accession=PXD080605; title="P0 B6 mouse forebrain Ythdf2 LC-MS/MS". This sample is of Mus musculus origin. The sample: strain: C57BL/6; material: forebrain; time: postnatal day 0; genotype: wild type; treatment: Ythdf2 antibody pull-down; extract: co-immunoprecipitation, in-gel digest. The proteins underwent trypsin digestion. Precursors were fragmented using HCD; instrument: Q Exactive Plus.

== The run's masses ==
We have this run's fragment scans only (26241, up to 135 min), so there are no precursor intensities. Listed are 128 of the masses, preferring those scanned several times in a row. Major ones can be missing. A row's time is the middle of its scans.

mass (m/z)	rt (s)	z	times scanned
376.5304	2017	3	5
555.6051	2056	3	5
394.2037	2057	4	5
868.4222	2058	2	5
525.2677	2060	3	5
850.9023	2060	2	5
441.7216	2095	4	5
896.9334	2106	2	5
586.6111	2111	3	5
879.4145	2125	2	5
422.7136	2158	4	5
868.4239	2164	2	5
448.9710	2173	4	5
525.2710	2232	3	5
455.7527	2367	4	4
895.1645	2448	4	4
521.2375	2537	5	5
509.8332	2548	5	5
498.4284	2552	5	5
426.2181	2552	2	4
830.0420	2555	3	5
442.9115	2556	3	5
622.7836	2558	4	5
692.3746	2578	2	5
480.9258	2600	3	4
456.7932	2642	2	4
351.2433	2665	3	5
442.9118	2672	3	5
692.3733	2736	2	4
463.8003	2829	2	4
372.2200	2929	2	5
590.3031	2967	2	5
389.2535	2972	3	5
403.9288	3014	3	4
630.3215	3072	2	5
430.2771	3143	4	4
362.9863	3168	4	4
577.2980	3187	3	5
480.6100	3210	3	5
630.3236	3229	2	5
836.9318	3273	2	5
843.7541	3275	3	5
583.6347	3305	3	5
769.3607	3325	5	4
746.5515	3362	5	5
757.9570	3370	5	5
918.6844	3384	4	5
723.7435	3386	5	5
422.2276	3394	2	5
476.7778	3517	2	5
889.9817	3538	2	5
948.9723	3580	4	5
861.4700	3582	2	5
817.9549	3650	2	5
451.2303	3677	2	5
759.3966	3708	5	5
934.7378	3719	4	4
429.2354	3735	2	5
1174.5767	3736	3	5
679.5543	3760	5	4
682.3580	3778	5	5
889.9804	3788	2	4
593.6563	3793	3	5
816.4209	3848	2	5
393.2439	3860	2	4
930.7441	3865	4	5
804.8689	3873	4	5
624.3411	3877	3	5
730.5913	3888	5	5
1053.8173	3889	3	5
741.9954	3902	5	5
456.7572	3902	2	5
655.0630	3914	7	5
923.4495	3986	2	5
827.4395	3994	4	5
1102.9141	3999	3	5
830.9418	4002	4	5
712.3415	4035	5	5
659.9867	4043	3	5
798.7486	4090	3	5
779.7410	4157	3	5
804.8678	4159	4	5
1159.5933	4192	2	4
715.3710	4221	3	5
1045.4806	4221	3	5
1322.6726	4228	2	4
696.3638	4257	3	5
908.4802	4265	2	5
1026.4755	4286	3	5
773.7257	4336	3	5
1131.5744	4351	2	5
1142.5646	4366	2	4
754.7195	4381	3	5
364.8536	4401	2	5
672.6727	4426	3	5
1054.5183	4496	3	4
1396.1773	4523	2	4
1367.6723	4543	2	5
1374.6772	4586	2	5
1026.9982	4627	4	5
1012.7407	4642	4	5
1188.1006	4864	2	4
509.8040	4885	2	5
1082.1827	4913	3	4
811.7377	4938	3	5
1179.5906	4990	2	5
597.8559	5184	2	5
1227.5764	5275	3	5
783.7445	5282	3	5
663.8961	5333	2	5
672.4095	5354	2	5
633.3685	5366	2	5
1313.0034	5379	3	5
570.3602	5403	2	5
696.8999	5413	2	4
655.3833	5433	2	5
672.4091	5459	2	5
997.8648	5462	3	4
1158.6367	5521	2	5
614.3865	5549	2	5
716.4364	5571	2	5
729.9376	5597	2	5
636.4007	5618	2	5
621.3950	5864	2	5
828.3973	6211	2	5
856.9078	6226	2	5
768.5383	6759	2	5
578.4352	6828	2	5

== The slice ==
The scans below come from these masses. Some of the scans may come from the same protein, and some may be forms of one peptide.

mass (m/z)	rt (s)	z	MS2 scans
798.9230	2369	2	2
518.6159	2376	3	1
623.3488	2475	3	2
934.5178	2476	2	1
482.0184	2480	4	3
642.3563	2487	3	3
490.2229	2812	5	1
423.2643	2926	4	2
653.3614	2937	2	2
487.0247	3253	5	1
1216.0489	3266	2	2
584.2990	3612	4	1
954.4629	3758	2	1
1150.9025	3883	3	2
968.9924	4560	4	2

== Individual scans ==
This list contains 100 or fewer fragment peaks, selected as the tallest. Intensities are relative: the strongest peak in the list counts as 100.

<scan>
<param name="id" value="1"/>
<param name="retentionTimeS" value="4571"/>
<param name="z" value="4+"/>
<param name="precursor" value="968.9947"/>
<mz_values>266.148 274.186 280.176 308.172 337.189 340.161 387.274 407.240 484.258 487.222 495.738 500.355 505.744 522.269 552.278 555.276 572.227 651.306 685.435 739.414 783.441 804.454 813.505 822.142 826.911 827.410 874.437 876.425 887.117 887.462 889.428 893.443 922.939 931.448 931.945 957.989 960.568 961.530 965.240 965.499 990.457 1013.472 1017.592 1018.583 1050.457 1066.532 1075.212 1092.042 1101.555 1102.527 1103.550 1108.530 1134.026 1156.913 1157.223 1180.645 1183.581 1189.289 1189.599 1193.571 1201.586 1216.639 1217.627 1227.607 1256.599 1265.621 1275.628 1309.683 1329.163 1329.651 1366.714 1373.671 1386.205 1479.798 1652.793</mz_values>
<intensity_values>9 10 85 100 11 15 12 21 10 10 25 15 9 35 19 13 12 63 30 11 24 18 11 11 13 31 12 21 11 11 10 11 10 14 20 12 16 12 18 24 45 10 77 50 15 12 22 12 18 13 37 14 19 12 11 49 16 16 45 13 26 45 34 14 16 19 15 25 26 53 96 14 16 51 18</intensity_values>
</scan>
Annotation:
y2	274.186
a2	280.176
b2	308.172
internal PQN	340.161
y3	387.274
b3	407.240
b8-17^2	487.222
b8^2	495.738
y4	500.355
b4	522.269
b9^2	552.278
b5	651.306
y6	685.435
y14^2	804.454
y7	813.505
b7	876.425
b15-17^2	922.939
b15^2	931.448
b15^2 13C	931.945
y8	960.568
b8	990.457
y9	1017.592
b9	1103.550
y10	1180.645
b10	1216.639
y21-17^2	1256.599
y11	1309.683
y22^2	1329.163
y12	1366.714
y13	1479.798
Proposed sequence: (+57.02)-HLVDEPQNLIKQNC(+57.02)DQFEKLGEYGFQNALIVR
Estimated confidence: very low, 35%
Next best: H(+57.02)LVDEPQNLIKQNC(+57.02)DQFEKLGEYGFQNALIVR [very low, 35%]; something else [very low, 30%]
Protein: Albumin (ALB, P02769, Bos taurus), a common contaminant, if the peptide is right

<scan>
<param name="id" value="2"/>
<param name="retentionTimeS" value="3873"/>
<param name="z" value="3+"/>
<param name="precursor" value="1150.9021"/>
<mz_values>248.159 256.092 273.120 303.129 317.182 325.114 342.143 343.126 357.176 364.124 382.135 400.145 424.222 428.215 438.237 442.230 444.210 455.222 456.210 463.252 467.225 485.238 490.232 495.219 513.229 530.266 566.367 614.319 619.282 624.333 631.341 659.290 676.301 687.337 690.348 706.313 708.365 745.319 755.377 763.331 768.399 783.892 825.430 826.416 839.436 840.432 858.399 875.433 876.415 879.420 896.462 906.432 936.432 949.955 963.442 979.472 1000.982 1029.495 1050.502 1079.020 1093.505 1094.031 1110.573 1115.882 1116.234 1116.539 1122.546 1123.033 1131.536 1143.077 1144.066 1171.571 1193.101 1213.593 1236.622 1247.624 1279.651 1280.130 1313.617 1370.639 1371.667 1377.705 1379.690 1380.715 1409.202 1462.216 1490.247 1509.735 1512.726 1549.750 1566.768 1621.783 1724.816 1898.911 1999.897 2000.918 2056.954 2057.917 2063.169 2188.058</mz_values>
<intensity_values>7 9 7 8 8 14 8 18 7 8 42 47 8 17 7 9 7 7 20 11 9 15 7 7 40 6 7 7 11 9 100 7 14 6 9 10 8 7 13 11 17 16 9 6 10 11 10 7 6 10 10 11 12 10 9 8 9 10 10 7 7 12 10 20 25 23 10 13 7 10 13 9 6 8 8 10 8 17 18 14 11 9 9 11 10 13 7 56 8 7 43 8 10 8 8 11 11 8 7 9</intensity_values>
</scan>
Annotation: no ion series assigned
Proposed sequence: not identified

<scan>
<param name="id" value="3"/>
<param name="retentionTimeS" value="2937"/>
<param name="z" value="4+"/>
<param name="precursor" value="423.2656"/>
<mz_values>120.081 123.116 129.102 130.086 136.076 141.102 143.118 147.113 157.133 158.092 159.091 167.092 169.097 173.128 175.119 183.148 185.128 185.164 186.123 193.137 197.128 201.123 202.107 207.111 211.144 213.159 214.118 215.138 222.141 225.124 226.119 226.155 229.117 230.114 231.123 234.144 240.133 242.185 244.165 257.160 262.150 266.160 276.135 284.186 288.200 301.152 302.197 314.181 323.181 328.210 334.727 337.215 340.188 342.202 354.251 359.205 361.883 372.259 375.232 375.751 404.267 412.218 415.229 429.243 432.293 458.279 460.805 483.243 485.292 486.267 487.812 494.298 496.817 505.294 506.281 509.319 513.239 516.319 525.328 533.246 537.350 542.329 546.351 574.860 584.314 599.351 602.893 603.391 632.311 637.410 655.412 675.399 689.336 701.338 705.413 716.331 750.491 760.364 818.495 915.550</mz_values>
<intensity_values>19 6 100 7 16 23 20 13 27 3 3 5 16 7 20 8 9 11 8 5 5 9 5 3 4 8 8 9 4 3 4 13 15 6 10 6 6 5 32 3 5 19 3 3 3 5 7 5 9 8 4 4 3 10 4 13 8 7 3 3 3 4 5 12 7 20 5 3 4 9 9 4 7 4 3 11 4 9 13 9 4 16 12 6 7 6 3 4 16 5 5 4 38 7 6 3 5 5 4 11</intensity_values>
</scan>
Annotation:
y1-18	129.102
y1-17	130.086
y1	147.113
b1	186.123
y2-18	226.155
y2	244.165
b2	314.181
y3-18	354.251
y3	372.259
y6^2	375.751
b3	415.229
y7^2	432.293
b4	486.267
y8-18^2	487.812
y8^2	496.817
y4	509.319
y9-18^2	537.350
y9^2	546.351
b5	599.351
y10^2	602.893
y10^2 13C	603.391
y5	637.410
y6	750.491
Proposed sequence: (+57.02)-KQTALVELLKHKPK
Estimated confidence: moderate, 75%
Next best: K(+57.02)QTALVELLKHKPK [very low, 5%]; something else [very low, 20%]
Protein: Albumin (ALB, P02769, Bos taurus), a common contaminant

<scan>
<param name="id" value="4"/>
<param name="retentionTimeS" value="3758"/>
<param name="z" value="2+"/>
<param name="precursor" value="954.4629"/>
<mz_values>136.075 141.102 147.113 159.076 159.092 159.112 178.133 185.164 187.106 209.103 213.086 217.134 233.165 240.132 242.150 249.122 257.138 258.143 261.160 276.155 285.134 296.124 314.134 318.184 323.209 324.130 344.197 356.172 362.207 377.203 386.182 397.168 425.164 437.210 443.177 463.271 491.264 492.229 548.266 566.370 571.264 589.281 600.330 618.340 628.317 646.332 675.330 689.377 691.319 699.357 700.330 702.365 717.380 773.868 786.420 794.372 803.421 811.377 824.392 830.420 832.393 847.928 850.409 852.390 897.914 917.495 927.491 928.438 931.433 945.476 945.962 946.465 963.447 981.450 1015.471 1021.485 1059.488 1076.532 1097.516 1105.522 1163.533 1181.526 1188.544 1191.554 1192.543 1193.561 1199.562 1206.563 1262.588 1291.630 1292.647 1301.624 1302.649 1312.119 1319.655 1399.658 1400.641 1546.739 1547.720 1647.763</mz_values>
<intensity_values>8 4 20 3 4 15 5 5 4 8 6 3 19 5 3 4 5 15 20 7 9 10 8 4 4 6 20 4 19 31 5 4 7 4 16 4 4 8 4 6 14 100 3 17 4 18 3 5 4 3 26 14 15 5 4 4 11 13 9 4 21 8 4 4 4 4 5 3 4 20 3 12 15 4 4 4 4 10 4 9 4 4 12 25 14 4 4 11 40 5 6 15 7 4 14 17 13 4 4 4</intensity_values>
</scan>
Annotation:
y1	147.113
internal HA	209.103
internal PD	213.086
a2	233.165
internal FT	249.122
internal FH-28	257.138
y2-18	258.143
b2	261.160
y2	276.155
internal FH	285.134
internal PDT-18	296.124
internal PDT	314.134
internal HAD	324.130
b3-18	344.197
internal FHA	356.172
b3	362.207
y3	377.203
internal TFH	386.182
internal PDTE	443.177
b4-18	491.264
y4	492.229
y5-18	571.264
y5	589.281
a5	618.340
b5-18	628.317
b5	646.332
a6	689.377
y12-18^2	691.319
b6-18	699.357
y12^2	700.330
y6	702.365
b6	717.380
y13^2	773.868
y7	803.421
y14^2	824.392
b7	832.393
y15^2	897.914
b8	945.476
parent-17^2	945.962
y8	963.447
y9-17	1059.488
y9	1076.532
b9	1105.522
b10-18	1188.544
y10	1191.554
b10	1206.563
y11	1262.588
b11-18	1301.624
b11	1319.655
y12	1399.658
y13	1546.739
y14	1647.763
Proposed sequence: LFTFHADIC(+57.02)TLPDTEK
Estimated confidence: very high, 99%
Protein: Albumin (ALB, P02769, Bos taurus), a common contaminant

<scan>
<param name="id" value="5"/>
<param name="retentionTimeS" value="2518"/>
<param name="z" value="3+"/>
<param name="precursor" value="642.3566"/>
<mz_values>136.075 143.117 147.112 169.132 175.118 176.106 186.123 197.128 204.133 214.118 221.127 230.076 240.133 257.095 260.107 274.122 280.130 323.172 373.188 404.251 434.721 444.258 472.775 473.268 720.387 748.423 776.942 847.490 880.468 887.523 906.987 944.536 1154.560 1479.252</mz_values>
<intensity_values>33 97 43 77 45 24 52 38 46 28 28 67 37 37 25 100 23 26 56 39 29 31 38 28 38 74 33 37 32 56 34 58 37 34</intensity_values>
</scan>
Annotation:
y1-18	186.123
y1	204.133
b2	274.122
b3	373.188
y3	404.251
y8^2	472.775
y12^2	720.387
y6	748.423
y13^2	776.942
y7	847.490
b7	880.468
y8	944.536
Proposed sequence: LC(+57.02)VLHEKTPVSEKVTK(+57.02)
Estimated confidence: low, 60%
Next best: LC(+57.02)VLHEKTPVSE(+57.02)KVTK [very low, 10%]; something else [very low, 30%]
Protein: Albumin (ALB, P02769, Bos taurus), a common contaminant, if the peptide is right

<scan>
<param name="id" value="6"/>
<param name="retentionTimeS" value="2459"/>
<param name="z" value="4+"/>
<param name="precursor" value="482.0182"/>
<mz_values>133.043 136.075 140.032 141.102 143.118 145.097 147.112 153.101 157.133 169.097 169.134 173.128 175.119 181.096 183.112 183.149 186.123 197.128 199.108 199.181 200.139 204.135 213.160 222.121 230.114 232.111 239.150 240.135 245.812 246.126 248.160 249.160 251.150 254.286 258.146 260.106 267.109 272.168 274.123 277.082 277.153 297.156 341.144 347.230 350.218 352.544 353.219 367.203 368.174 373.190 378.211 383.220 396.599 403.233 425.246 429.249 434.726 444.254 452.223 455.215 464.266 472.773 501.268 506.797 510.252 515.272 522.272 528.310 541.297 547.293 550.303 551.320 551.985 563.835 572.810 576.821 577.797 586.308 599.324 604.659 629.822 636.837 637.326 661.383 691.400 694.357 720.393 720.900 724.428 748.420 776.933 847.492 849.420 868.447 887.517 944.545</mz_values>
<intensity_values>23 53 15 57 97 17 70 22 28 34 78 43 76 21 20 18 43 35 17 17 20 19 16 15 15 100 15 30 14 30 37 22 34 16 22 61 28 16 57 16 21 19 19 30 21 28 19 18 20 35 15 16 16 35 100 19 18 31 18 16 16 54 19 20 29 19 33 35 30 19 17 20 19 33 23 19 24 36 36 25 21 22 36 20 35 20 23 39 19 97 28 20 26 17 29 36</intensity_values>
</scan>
Annotation:
imm C(cam)	133.043
y1	147.112
a2	246.126
y2	248.160
b2	274.123
y3	347.230
internal VLH	350.218
b3	373.190
y8-17^2	464.266
y8^2	472.773
internal VSE(+57.02)K	501.268
internal C(+57.02)VLH	510.252
y14^3	551.320
y15^3	604.659
y5	661.383
y12^2	720.393
y12^2 13C	720.900
y6	748.420
y13^2	776.933
y7	847.492
y8	944.545
Proposed sequence: LC(+57.02)VLHEKTPVSE(+57.02)KVTK
Estimated confidence: low, 55%
Next best: LC(+57.02)VLHEKTPVSEK(+57.02)VTK [very low, 20%]; something else [very low, 25%]
Protein: Albumin (ALB, P02769, Bos taurus), a common contaminant, if the peptide is right

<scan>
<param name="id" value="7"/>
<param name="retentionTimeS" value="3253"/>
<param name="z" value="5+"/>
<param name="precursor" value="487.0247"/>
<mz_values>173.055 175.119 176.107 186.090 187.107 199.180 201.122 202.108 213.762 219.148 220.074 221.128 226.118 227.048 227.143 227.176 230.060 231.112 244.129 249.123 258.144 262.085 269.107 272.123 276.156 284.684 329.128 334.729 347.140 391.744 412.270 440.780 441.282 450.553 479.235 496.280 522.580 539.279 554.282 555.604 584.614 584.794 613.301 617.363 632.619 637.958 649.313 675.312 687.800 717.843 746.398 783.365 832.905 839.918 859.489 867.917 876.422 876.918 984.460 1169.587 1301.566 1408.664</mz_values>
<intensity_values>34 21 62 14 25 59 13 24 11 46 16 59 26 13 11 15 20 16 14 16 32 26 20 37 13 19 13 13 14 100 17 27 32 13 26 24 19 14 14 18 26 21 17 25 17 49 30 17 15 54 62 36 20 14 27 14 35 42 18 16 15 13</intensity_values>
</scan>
Annotation:
b2	173.055
y5^3	226.118
a3	244.129
y2-17	258.144
b3	272.123
internal C(+57.02)SV-18	329.128
internal C(+57.02)SV	347.140
y12^3	522.580
y4	539.279
y13^3	555.604
y14^3	584.614
y9^2	584.794
y15^3	637.958
y10^2	649.313
y11^2	717.843
y12^2	783.365
y13^2	832.905
y14^2	876.422
y14^2 13C	876.918
y7	984.460
Proposed sequence: GDVFTC(+57.02)SVMHEALH(+57.02)NHYTQK
Estimated confidence: very low, 35%
Next best: GDVFTC(+57.02)SVMHEALHNH(+57.02)YTQK [very low, 35%]; something else [very low, 30%]

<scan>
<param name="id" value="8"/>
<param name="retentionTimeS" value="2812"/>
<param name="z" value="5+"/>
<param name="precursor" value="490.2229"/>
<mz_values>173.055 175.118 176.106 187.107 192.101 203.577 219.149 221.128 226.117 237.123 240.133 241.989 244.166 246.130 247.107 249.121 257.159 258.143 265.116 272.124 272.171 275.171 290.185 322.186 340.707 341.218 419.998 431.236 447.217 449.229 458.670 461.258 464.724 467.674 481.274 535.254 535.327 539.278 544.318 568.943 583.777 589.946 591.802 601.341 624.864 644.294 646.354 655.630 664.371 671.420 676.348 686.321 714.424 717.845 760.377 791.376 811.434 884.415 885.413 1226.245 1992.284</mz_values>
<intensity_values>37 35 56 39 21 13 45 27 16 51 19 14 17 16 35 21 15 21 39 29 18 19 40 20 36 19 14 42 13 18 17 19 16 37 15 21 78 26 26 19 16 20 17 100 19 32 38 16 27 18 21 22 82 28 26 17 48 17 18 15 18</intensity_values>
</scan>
Annotation:
b2	173.055
y5^3	226.117
y2-18	257.159
y2-17	258.143
b3	272.124
y2	275.171
y4	539.278
y14^3	589.946
y5	676.348
y11^2	717.845
y12^2	791.376
y14^2	884.415
Proposed sequence: GDVFTC(+57.02)SVM(+15.99)H(+57.02)EALHNHYTQK
Estimated confidence: very low, 15%
Next best: GDVFTC(+57.02)SVM(+15.99)HEALH(+57.02)NHYTQK [very low, 10%]; GDVFTC(+57.02)SVM(+15.99)HE(+57.02)ALHNHYTQK [very low, 10%]; something else [moderate, 65%]

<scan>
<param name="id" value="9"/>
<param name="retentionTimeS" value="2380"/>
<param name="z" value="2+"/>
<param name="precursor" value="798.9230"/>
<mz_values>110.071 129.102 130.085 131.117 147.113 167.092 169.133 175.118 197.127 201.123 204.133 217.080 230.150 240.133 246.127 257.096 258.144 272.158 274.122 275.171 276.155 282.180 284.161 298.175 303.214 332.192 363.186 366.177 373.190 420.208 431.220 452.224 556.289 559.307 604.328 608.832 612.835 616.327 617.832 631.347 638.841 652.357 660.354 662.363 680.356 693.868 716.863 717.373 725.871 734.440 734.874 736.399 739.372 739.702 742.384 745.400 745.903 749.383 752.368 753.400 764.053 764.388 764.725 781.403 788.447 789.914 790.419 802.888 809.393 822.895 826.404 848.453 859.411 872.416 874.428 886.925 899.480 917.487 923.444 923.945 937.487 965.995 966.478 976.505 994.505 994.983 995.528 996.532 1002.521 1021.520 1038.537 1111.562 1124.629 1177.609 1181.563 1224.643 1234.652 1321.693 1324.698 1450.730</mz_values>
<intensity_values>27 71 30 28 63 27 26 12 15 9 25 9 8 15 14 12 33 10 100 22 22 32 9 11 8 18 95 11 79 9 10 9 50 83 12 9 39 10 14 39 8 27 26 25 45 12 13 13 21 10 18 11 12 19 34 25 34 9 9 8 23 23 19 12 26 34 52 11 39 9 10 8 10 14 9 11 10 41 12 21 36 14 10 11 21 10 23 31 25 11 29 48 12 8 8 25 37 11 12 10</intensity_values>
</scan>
Annotation:
imm H	110.071
y1-18	129.102
y1-17	130.085
y1	147.113
internal PV-28	169.133
internal PV	197.127
internal SE	217.080
internal KT	230.150
a2	246.127
y2-18	258.144
b2	274.122
y2	276.155
internal PVS	284.161
internal TPV	298.175
y3	363.186
b3	373.190
internal H(+57.02)EK	452.224
y9^2	556.289
y5	559.307
y10-17^2	604.328
b10-18^2	608.832
y10^2	612.835
b10^2	617.832
a5	652.357
y6	660.354
y11^2	662.363
b5	680.356
b12-18^2	716.863
b12^2	725.871
y12^2	742.384
a6	781.403
y7	788.447
parent-18^2	789.914
parent-17^2	790.419
b6	809.393
y8-18	899.480
y8	917.487
b7	937.487
b8-17	1021.520
b8	1038.537
y9	1111.562
y10	1224.643
b10	1234.652
b11	1321.693
b12	1450.730
Proposed sequence: LC(+57.02)VLH(+57.02)EKTPVSEK
Estimated confidence: high, 90%
Protein: Albumin (ALB, P02769, Bos taurus), a common contaminant

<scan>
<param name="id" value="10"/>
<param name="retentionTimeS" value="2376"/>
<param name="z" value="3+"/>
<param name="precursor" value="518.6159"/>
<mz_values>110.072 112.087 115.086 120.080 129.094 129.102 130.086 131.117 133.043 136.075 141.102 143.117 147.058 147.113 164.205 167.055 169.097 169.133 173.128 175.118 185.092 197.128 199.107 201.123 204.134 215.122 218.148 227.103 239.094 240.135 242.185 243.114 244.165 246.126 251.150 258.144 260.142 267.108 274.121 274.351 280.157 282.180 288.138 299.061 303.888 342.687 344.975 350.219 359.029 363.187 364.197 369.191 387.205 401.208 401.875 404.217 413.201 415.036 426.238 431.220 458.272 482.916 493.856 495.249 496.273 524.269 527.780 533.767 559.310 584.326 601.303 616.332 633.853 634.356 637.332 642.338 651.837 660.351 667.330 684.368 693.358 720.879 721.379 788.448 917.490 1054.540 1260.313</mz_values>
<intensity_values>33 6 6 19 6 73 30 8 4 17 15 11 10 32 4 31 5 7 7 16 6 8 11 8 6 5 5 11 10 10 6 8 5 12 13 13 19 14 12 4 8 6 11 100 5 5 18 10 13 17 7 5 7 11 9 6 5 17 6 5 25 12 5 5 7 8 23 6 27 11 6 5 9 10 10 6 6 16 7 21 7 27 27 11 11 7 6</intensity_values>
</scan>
Compared with scan 9, this peptide measures about 43.01 Da lighter. The peaks in common include scan 9's y1, y3, y5, y6, y7 and y8. Moved by the same mass, divided by the ion's charge: scan 9's y12^2 to 720.879.
Annotation:
imm H	110.072
y1-18	129.102
y1-17	130.086
y1	147.113
y2-18	258.144
a2	260.142
y5^2	280.157
b2	288.138
internal VLH	350.219
y3	363.187
b3-18	369.191
b3	387.205
internal PVSE	413.201
y9^2	527.780
y5	559.310
y10^2	584.326
y11^2	633.853
y11^2 13C	634.356
y6-18	642.338
y6	660.351
y12^2	720.879
y12^2 13C	721.379
y7	788.448
y8	917.490
y9	1054.540
Proposed sequence: LC(+71.04)VLHEKTPVSEK
Estimated confidence: high, 90%
Protein: Albumin (ALB, P02769, Bos taurus), a common contaminant

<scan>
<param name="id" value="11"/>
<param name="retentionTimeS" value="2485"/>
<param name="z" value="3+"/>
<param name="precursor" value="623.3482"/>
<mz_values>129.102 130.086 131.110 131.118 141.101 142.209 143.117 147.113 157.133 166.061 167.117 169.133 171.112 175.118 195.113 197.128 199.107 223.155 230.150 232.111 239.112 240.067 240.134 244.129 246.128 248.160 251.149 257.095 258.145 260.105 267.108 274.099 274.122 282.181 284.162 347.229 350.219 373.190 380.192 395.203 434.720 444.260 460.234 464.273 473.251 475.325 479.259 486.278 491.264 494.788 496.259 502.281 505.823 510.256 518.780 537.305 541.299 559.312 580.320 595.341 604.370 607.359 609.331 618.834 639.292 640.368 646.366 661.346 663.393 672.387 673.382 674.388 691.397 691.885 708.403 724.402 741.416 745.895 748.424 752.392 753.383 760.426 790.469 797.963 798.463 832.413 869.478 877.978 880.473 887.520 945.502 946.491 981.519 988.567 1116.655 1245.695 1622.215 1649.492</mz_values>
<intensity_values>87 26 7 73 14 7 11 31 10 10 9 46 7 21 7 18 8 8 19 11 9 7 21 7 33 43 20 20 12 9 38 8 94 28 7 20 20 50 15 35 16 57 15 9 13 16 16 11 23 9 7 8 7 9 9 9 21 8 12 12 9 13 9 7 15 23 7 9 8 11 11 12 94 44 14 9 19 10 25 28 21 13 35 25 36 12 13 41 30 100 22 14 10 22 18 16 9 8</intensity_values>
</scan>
Compared with scan 9, this peptide measures about 271.19 Da heavier. The peaks in common include that scan's b2, b3 and y1. Moved by the same mass, divided by the ion's charge: scan 9's y9^2 to 691.885 (y12^2 here), y10^2 to 748.424 (y13^2 here), y11^2 to 797.963 (y14^2 here), y12^2 to 877.978 (y15^2 here).
Annotation:
y1-18	129.102
y1-17	130.086
y1	147.113
internal PV-28	169.133
internal TP-28	171.112
internal PV	197.128
internal TP	199.107
internal LH-28	223.155
y2-18	230.150
internal C(+57.02)V-28	232.111
internal HE-28	239.112
internal EK-18	240.134
a2	246.128
y2	248.160
internal LH	251.149
internal EK	258.145
internal C(+57.02)V	260.105
internal HE	267.108
b2	274.122
internal PVS	284.162
y3	347.229
internal VLH	350.219
b3	373.190
internal LHE	380.192
internal HEK	395.203
y8^2	444.260
y4	475.325
internal VLHE	479.259
b4	486.278
b8^2	491.264
y9^2	494.788
internal PVSEK	541.299
b10-18^2	580.320
y5	604.370
internal PVSEKV	640.368
y6-18	673.382
y6	691.397
y12^2	691.885
y13^2	748.424
y7	790.469
y14^2	797.963
y14^2 13C	798.463
y15^2	877.978
b7	880.473
y8	887.520
b8	981.519
y9	988.567
y10	1116.655
y11	1245.695
Proposed sequence: LC(+57.02)VLHEKTPVSEKVTK
Estimated confidence: very high, 99%
Protein: Albumin (ALB, P02769, Bos taurus), a common contaminant

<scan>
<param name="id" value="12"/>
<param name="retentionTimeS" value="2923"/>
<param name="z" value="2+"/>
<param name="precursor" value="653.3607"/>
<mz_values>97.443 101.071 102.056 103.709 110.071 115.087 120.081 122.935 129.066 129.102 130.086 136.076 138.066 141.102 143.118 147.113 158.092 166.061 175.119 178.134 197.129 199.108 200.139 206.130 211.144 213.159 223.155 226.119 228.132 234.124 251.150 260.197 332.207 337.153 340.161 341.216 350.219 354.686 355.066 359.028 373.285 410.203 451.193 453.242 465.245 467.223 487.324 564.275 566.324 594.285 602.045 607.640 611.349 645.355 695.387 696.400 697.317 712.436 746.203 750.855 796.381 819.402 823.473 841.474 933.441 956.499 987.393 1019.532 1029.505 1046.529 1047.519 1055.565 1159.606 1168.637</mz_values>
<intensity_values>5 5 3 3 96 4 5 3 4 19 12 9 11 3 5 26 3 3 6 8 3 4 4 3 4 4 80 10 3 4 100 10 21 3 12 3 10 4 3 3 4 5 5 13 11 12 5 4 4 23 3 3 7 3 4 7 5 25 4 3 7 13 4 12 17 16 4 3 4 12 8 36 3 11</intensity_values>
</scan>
Annotation:
imm Q	101.071
imm E	102.056
imm H	110.071
y1-18	129.102
y1-17	130.086
y1	147.113
internal NL-28	200.139
internal LV	213.159
a2	223.155
internal PQ	226.119
internal NL	228.132
b2	251.150
y2	260.197
b3-18	332.207
internal PQN	340.161
internal NLI	341.216
b3	350.219
y3	373.285
b7^2	410.203
internal PQNL	453.242
b4	465.245
b8^2	467.223
y4	487.324
b5	594.285
y6	712.436
b7	819.402
y7-18	823.473
y7	841.474
b8	933.441
y8	956.499
b9-17	1029.505
b9	1046.529
y9	1055.565
b10	1159.606
y10	1168.637
Proposed sequence: HLVDEPQNLIK
Estimated confidence: very high, 99%
Protein: Albumin (ALB, P02769, Bos taurus), a common contaminant

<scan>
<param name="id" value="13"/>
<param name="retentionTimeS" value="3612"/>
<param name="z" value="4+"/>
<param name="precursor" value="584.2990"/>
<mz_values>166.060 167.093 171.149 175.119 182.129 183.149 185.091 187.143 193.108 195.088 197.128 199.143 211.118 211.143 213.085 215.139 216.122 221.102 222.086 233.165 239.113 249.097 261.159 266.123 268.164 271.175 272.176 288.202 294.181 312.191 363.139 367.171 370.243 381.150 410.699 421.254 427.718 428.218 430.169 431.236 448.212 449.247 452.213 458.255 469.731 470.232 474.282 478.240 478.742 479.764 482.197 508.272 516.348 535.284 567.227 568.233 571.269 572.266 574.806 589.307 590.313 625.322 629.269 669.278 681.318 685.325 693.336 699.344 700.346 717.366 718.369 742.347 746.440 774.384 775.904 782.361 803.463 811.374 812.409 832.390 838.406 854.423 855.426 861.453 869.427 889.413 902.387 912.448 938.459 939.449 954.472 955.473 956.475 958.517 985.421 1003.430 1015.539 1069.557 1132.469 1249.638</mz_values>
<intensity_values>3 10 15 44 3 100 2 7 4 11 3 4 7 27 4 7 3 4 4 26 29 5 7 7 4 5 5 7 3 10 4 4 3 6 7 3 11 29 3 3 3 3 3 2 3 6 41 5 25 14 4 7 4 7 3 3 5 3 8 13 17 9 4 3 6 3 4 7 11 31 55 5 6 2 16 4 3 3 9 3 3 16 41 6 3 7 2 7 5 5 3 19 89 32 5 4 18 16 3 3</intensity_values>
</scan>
Annotation:
a2	233.165
b2	261.159
y3-18	370.243
y7^2	431.236
y8^2	479.764
y4	516.348
b6	717.366
y6	746.440
y7	861.453
b7	889.413
y8	958.517
Proposed sequence: LFTFHAD(+57.02)IC(+57.02)TLPDTEKQIK
Estimated confidence: very low, 20%
Next best: LFTFH(+57.02)ADIC(+57.02)TLPDTEKQIK [very low, 10%]; something else [moderate, 70%]
Protein: Albumin (ALB, P02769, Bos taurus), a common contaminant, if the peptide is right

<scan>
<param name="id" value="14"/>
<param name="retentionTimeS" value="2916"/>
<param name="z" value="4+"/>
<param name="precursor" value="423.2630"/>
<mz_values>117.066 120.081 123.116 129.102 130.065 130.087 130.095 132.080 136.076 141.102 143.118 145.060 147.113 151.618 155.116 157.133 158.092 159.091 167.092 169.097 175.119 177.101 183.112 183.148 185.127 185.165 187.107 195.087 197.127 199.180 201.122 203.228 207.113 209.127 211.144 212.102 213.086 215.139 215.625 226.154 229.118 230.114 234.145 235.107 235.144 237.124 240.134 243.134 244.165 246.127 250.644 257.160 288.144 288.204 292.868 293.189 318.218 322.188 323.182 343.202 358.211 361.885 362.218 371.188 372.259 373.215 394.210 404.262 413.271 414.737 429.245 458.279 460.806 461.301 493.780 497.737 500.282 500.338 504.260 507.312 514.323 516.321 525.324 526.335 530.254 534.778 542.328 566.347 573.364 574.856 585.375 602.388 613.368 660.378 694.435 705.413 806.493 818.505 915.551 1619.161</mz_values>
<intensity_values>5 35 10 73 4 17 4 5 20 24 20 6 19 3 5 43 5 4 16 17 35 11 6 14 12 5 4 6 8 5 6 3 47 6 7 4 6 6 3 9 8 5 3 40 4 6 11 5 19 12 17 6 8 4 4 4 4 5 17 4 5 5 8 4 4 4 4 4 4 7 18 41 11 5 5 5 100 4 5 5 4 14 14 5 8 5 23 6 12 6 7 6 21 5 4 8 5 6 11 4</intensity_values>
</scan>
Annotation:
b2-18^2	120.081
y1-18	129.102
y1-17	130.087
y1	147.113
y2-18	226.154
b2-17	240.134
y2	244.165
b2	257.160
b3	358.211
y3	372.259
y6^2	404.262
b4	429.245
y7^2	460.806
y8-18^2	516.321
y8^2	525.324
b5	542.328
y4	566.347
y9^2	574.856
y5	694.435
Proposed sequence: KQTALVELLKH(+57.02)KPK
Estimated confidence: moderate, 70%
Next best: something else [very low, 30%]
Protein: Albumin (ALB, P02769, Bos taurus), a common contaminant, if the peptide is right

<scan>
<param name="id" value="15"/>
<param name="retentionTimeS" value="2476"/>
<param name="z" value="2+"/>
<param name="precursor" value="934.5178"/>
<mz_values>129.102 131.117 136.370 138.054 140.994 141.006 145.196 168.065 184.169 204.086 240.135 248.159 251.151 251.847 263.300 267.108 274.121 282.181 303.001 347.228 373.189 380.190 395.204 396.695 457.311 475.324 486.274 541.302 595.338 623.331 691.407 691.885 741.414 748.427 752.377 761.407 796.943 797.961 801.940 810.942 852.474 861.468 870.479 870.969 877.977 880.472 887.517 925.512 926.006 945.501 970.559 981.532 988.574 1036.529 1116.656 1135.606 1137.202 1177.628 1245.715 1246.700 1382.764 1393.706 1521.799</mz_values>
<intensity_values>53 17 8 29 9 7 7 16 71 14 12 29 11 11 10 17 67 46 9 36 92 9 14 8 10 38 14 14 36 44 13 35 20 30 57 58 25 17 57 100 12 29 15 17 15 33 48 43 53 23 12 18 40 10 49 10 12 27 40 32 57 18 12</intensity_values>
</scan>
The same neutral mass as scan 11, in a different charge state and at about the same time. Recurring here: scan 11's y8, y9, y10, y11, y12^2, y13^2, y14^2 and y15^2.
Annotation:
y1-18	129.102
y2	248.159
internal LH	251.151
internal HE	267.108
b2	274.121
y3	347.228
b3	373.189
internal LHE	380.190
internal HEK	395.204
y4-18	457.311
y4	475.324
b4	486.274
internal PVSEK	541.302
a5	595.338
b5	623.331
y6	691.407
y12^2	691.885
y13^2	748.427
b6	752.377
b13^2	761.407
y14^2	797.961
b14-18^2	801.940
b14^2	810.942
b15-18^2	852.474
b15^2	861.468
y8-17	870.479
y15^2	877.977
b7	880.472
y8	887.517
parent-18^2	925.512
parent-17^2	926.006
y9-18	970.559
b8	981.532
y9	988.574
y10	1116.656
b10	1177.628
y11	1245.715
y12	1382.764
b12	1393.706
b13	1521.799
Proposed sequence: LC(+57.02)VLHEKTPVSEKVTK
Estimated confidence: very high, 99%
Protein: Albumin (ALB, P02769, Bos taurus), a common contaminant

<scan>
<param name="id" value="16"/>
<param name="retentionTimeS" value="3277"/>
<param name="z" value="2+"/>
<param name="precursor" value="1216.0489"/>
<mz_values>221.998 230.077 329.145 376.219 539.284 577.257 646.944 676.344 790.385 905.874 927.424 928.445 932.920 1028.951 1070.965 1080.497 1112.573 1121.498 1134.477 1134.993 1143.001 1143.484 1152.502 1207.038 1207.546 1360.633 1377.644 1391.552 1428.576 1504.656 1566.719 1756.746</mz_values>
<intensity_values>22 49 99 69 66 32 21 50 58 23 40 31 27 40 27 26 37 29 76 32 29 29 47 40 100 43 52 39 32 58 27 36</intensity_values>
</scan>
Annotation:
b2	230.077
b3	329.145
y3	376.219
y4	539.284
b5	577.257
y5	676.344
y6	790.385
b19-17^2	1134.477
b19^2	1143.001
parent-18^2	1207.038
parent-17^2	1207.546
y11-17	1360.633
y11	1377.644
b12	1391.552
b13	1504.656
Proposed sequence: GD(+57.02)VFTC(+57.02)SVMHEALHNHYTQK
Estimated confidence: very low, 35%
Next best: (+57.02)-GDVFTC(+57.02)SVMHEALHNHYTQK [very low, 35%]; something else [very low, 30%]

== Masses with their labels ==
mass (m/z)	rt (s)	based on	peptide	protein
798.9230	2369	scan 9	LC(+57.02)VLH(+57.02)EKTPVSEK	ALB of Bos taurus, a contaminant
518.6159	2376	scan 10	LC(+71.04)VLHEKTPVSEK	ALB of Bos taurus, a contaminant
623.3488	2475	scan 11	LC(+57.02)VLHEKTPVSEKVTK	ALB of Bos taurus, a contaminant
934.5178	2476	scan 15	LC(+57.02)VLHEKTPVSEKVTK	ALB of Bos taurus, a contaminant
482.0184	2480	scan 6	LC(+57.02)VLHEKTPVSE(+57.02)KVTK (uncertain)	ALB of Bos taurus, a contaminant, if the peptide is right
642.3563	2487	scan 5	LC(+57.02)VLHEKTPVSEKVTK(+57.02) (uncertain)	ALB of Bos taurus, a contaminant, if the peptide is right
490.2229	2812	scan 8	GDVFTC(+57.02)SVM(+15.99)H(+57.02)EALHNHYTQK (only a guess)	-
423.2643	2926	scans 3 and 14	(+57.02)-KQTALVELLKHKPK (site uncertain)	ALB of Bos taurus, a contaminant
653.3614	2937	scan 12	HLVDEPQNLIK	ALB of Bos taurus, a contaminant
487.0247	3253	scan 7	GDVFTC(+57.02)SVMHEALH(+57.02)NHYTQK (only a guess)	-
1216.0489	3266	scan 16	GD(+57.02)VFTC(+57.02)SVMHEALHNHYTQK (only a guess)	-
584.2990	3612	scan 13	LFTFHAD(+57.02)IC(+57.02)TLPDTEKQIK (only a guess)	ALB of Bos taurus, a contaminant, if the peptide is right
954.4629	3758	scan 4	LFTFHADIC(+57.02)TLPDTEK	ALB of Bos taurus, a contaminant
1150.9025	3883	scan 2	no label	-
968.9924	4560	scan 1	(+57.02)-HLVDEPQNLIKQNC(+57.02)DQFEKLGEYGFQNALIVR (only a guess)	ALB of Bos taurus, a contaminant, if the peptide is right

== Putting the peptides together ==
- Scans 3, 4, 9, 10, 11, 12 and 15: 5 peptides of Albumin (ALB, P02769, Bos taurus), a common contaminant. These scans cover residues 402-412, 483-498, 529-544 and 548-561 of its 607 residues. Scans 1, 5, 6, 13 and 14 may belong here too.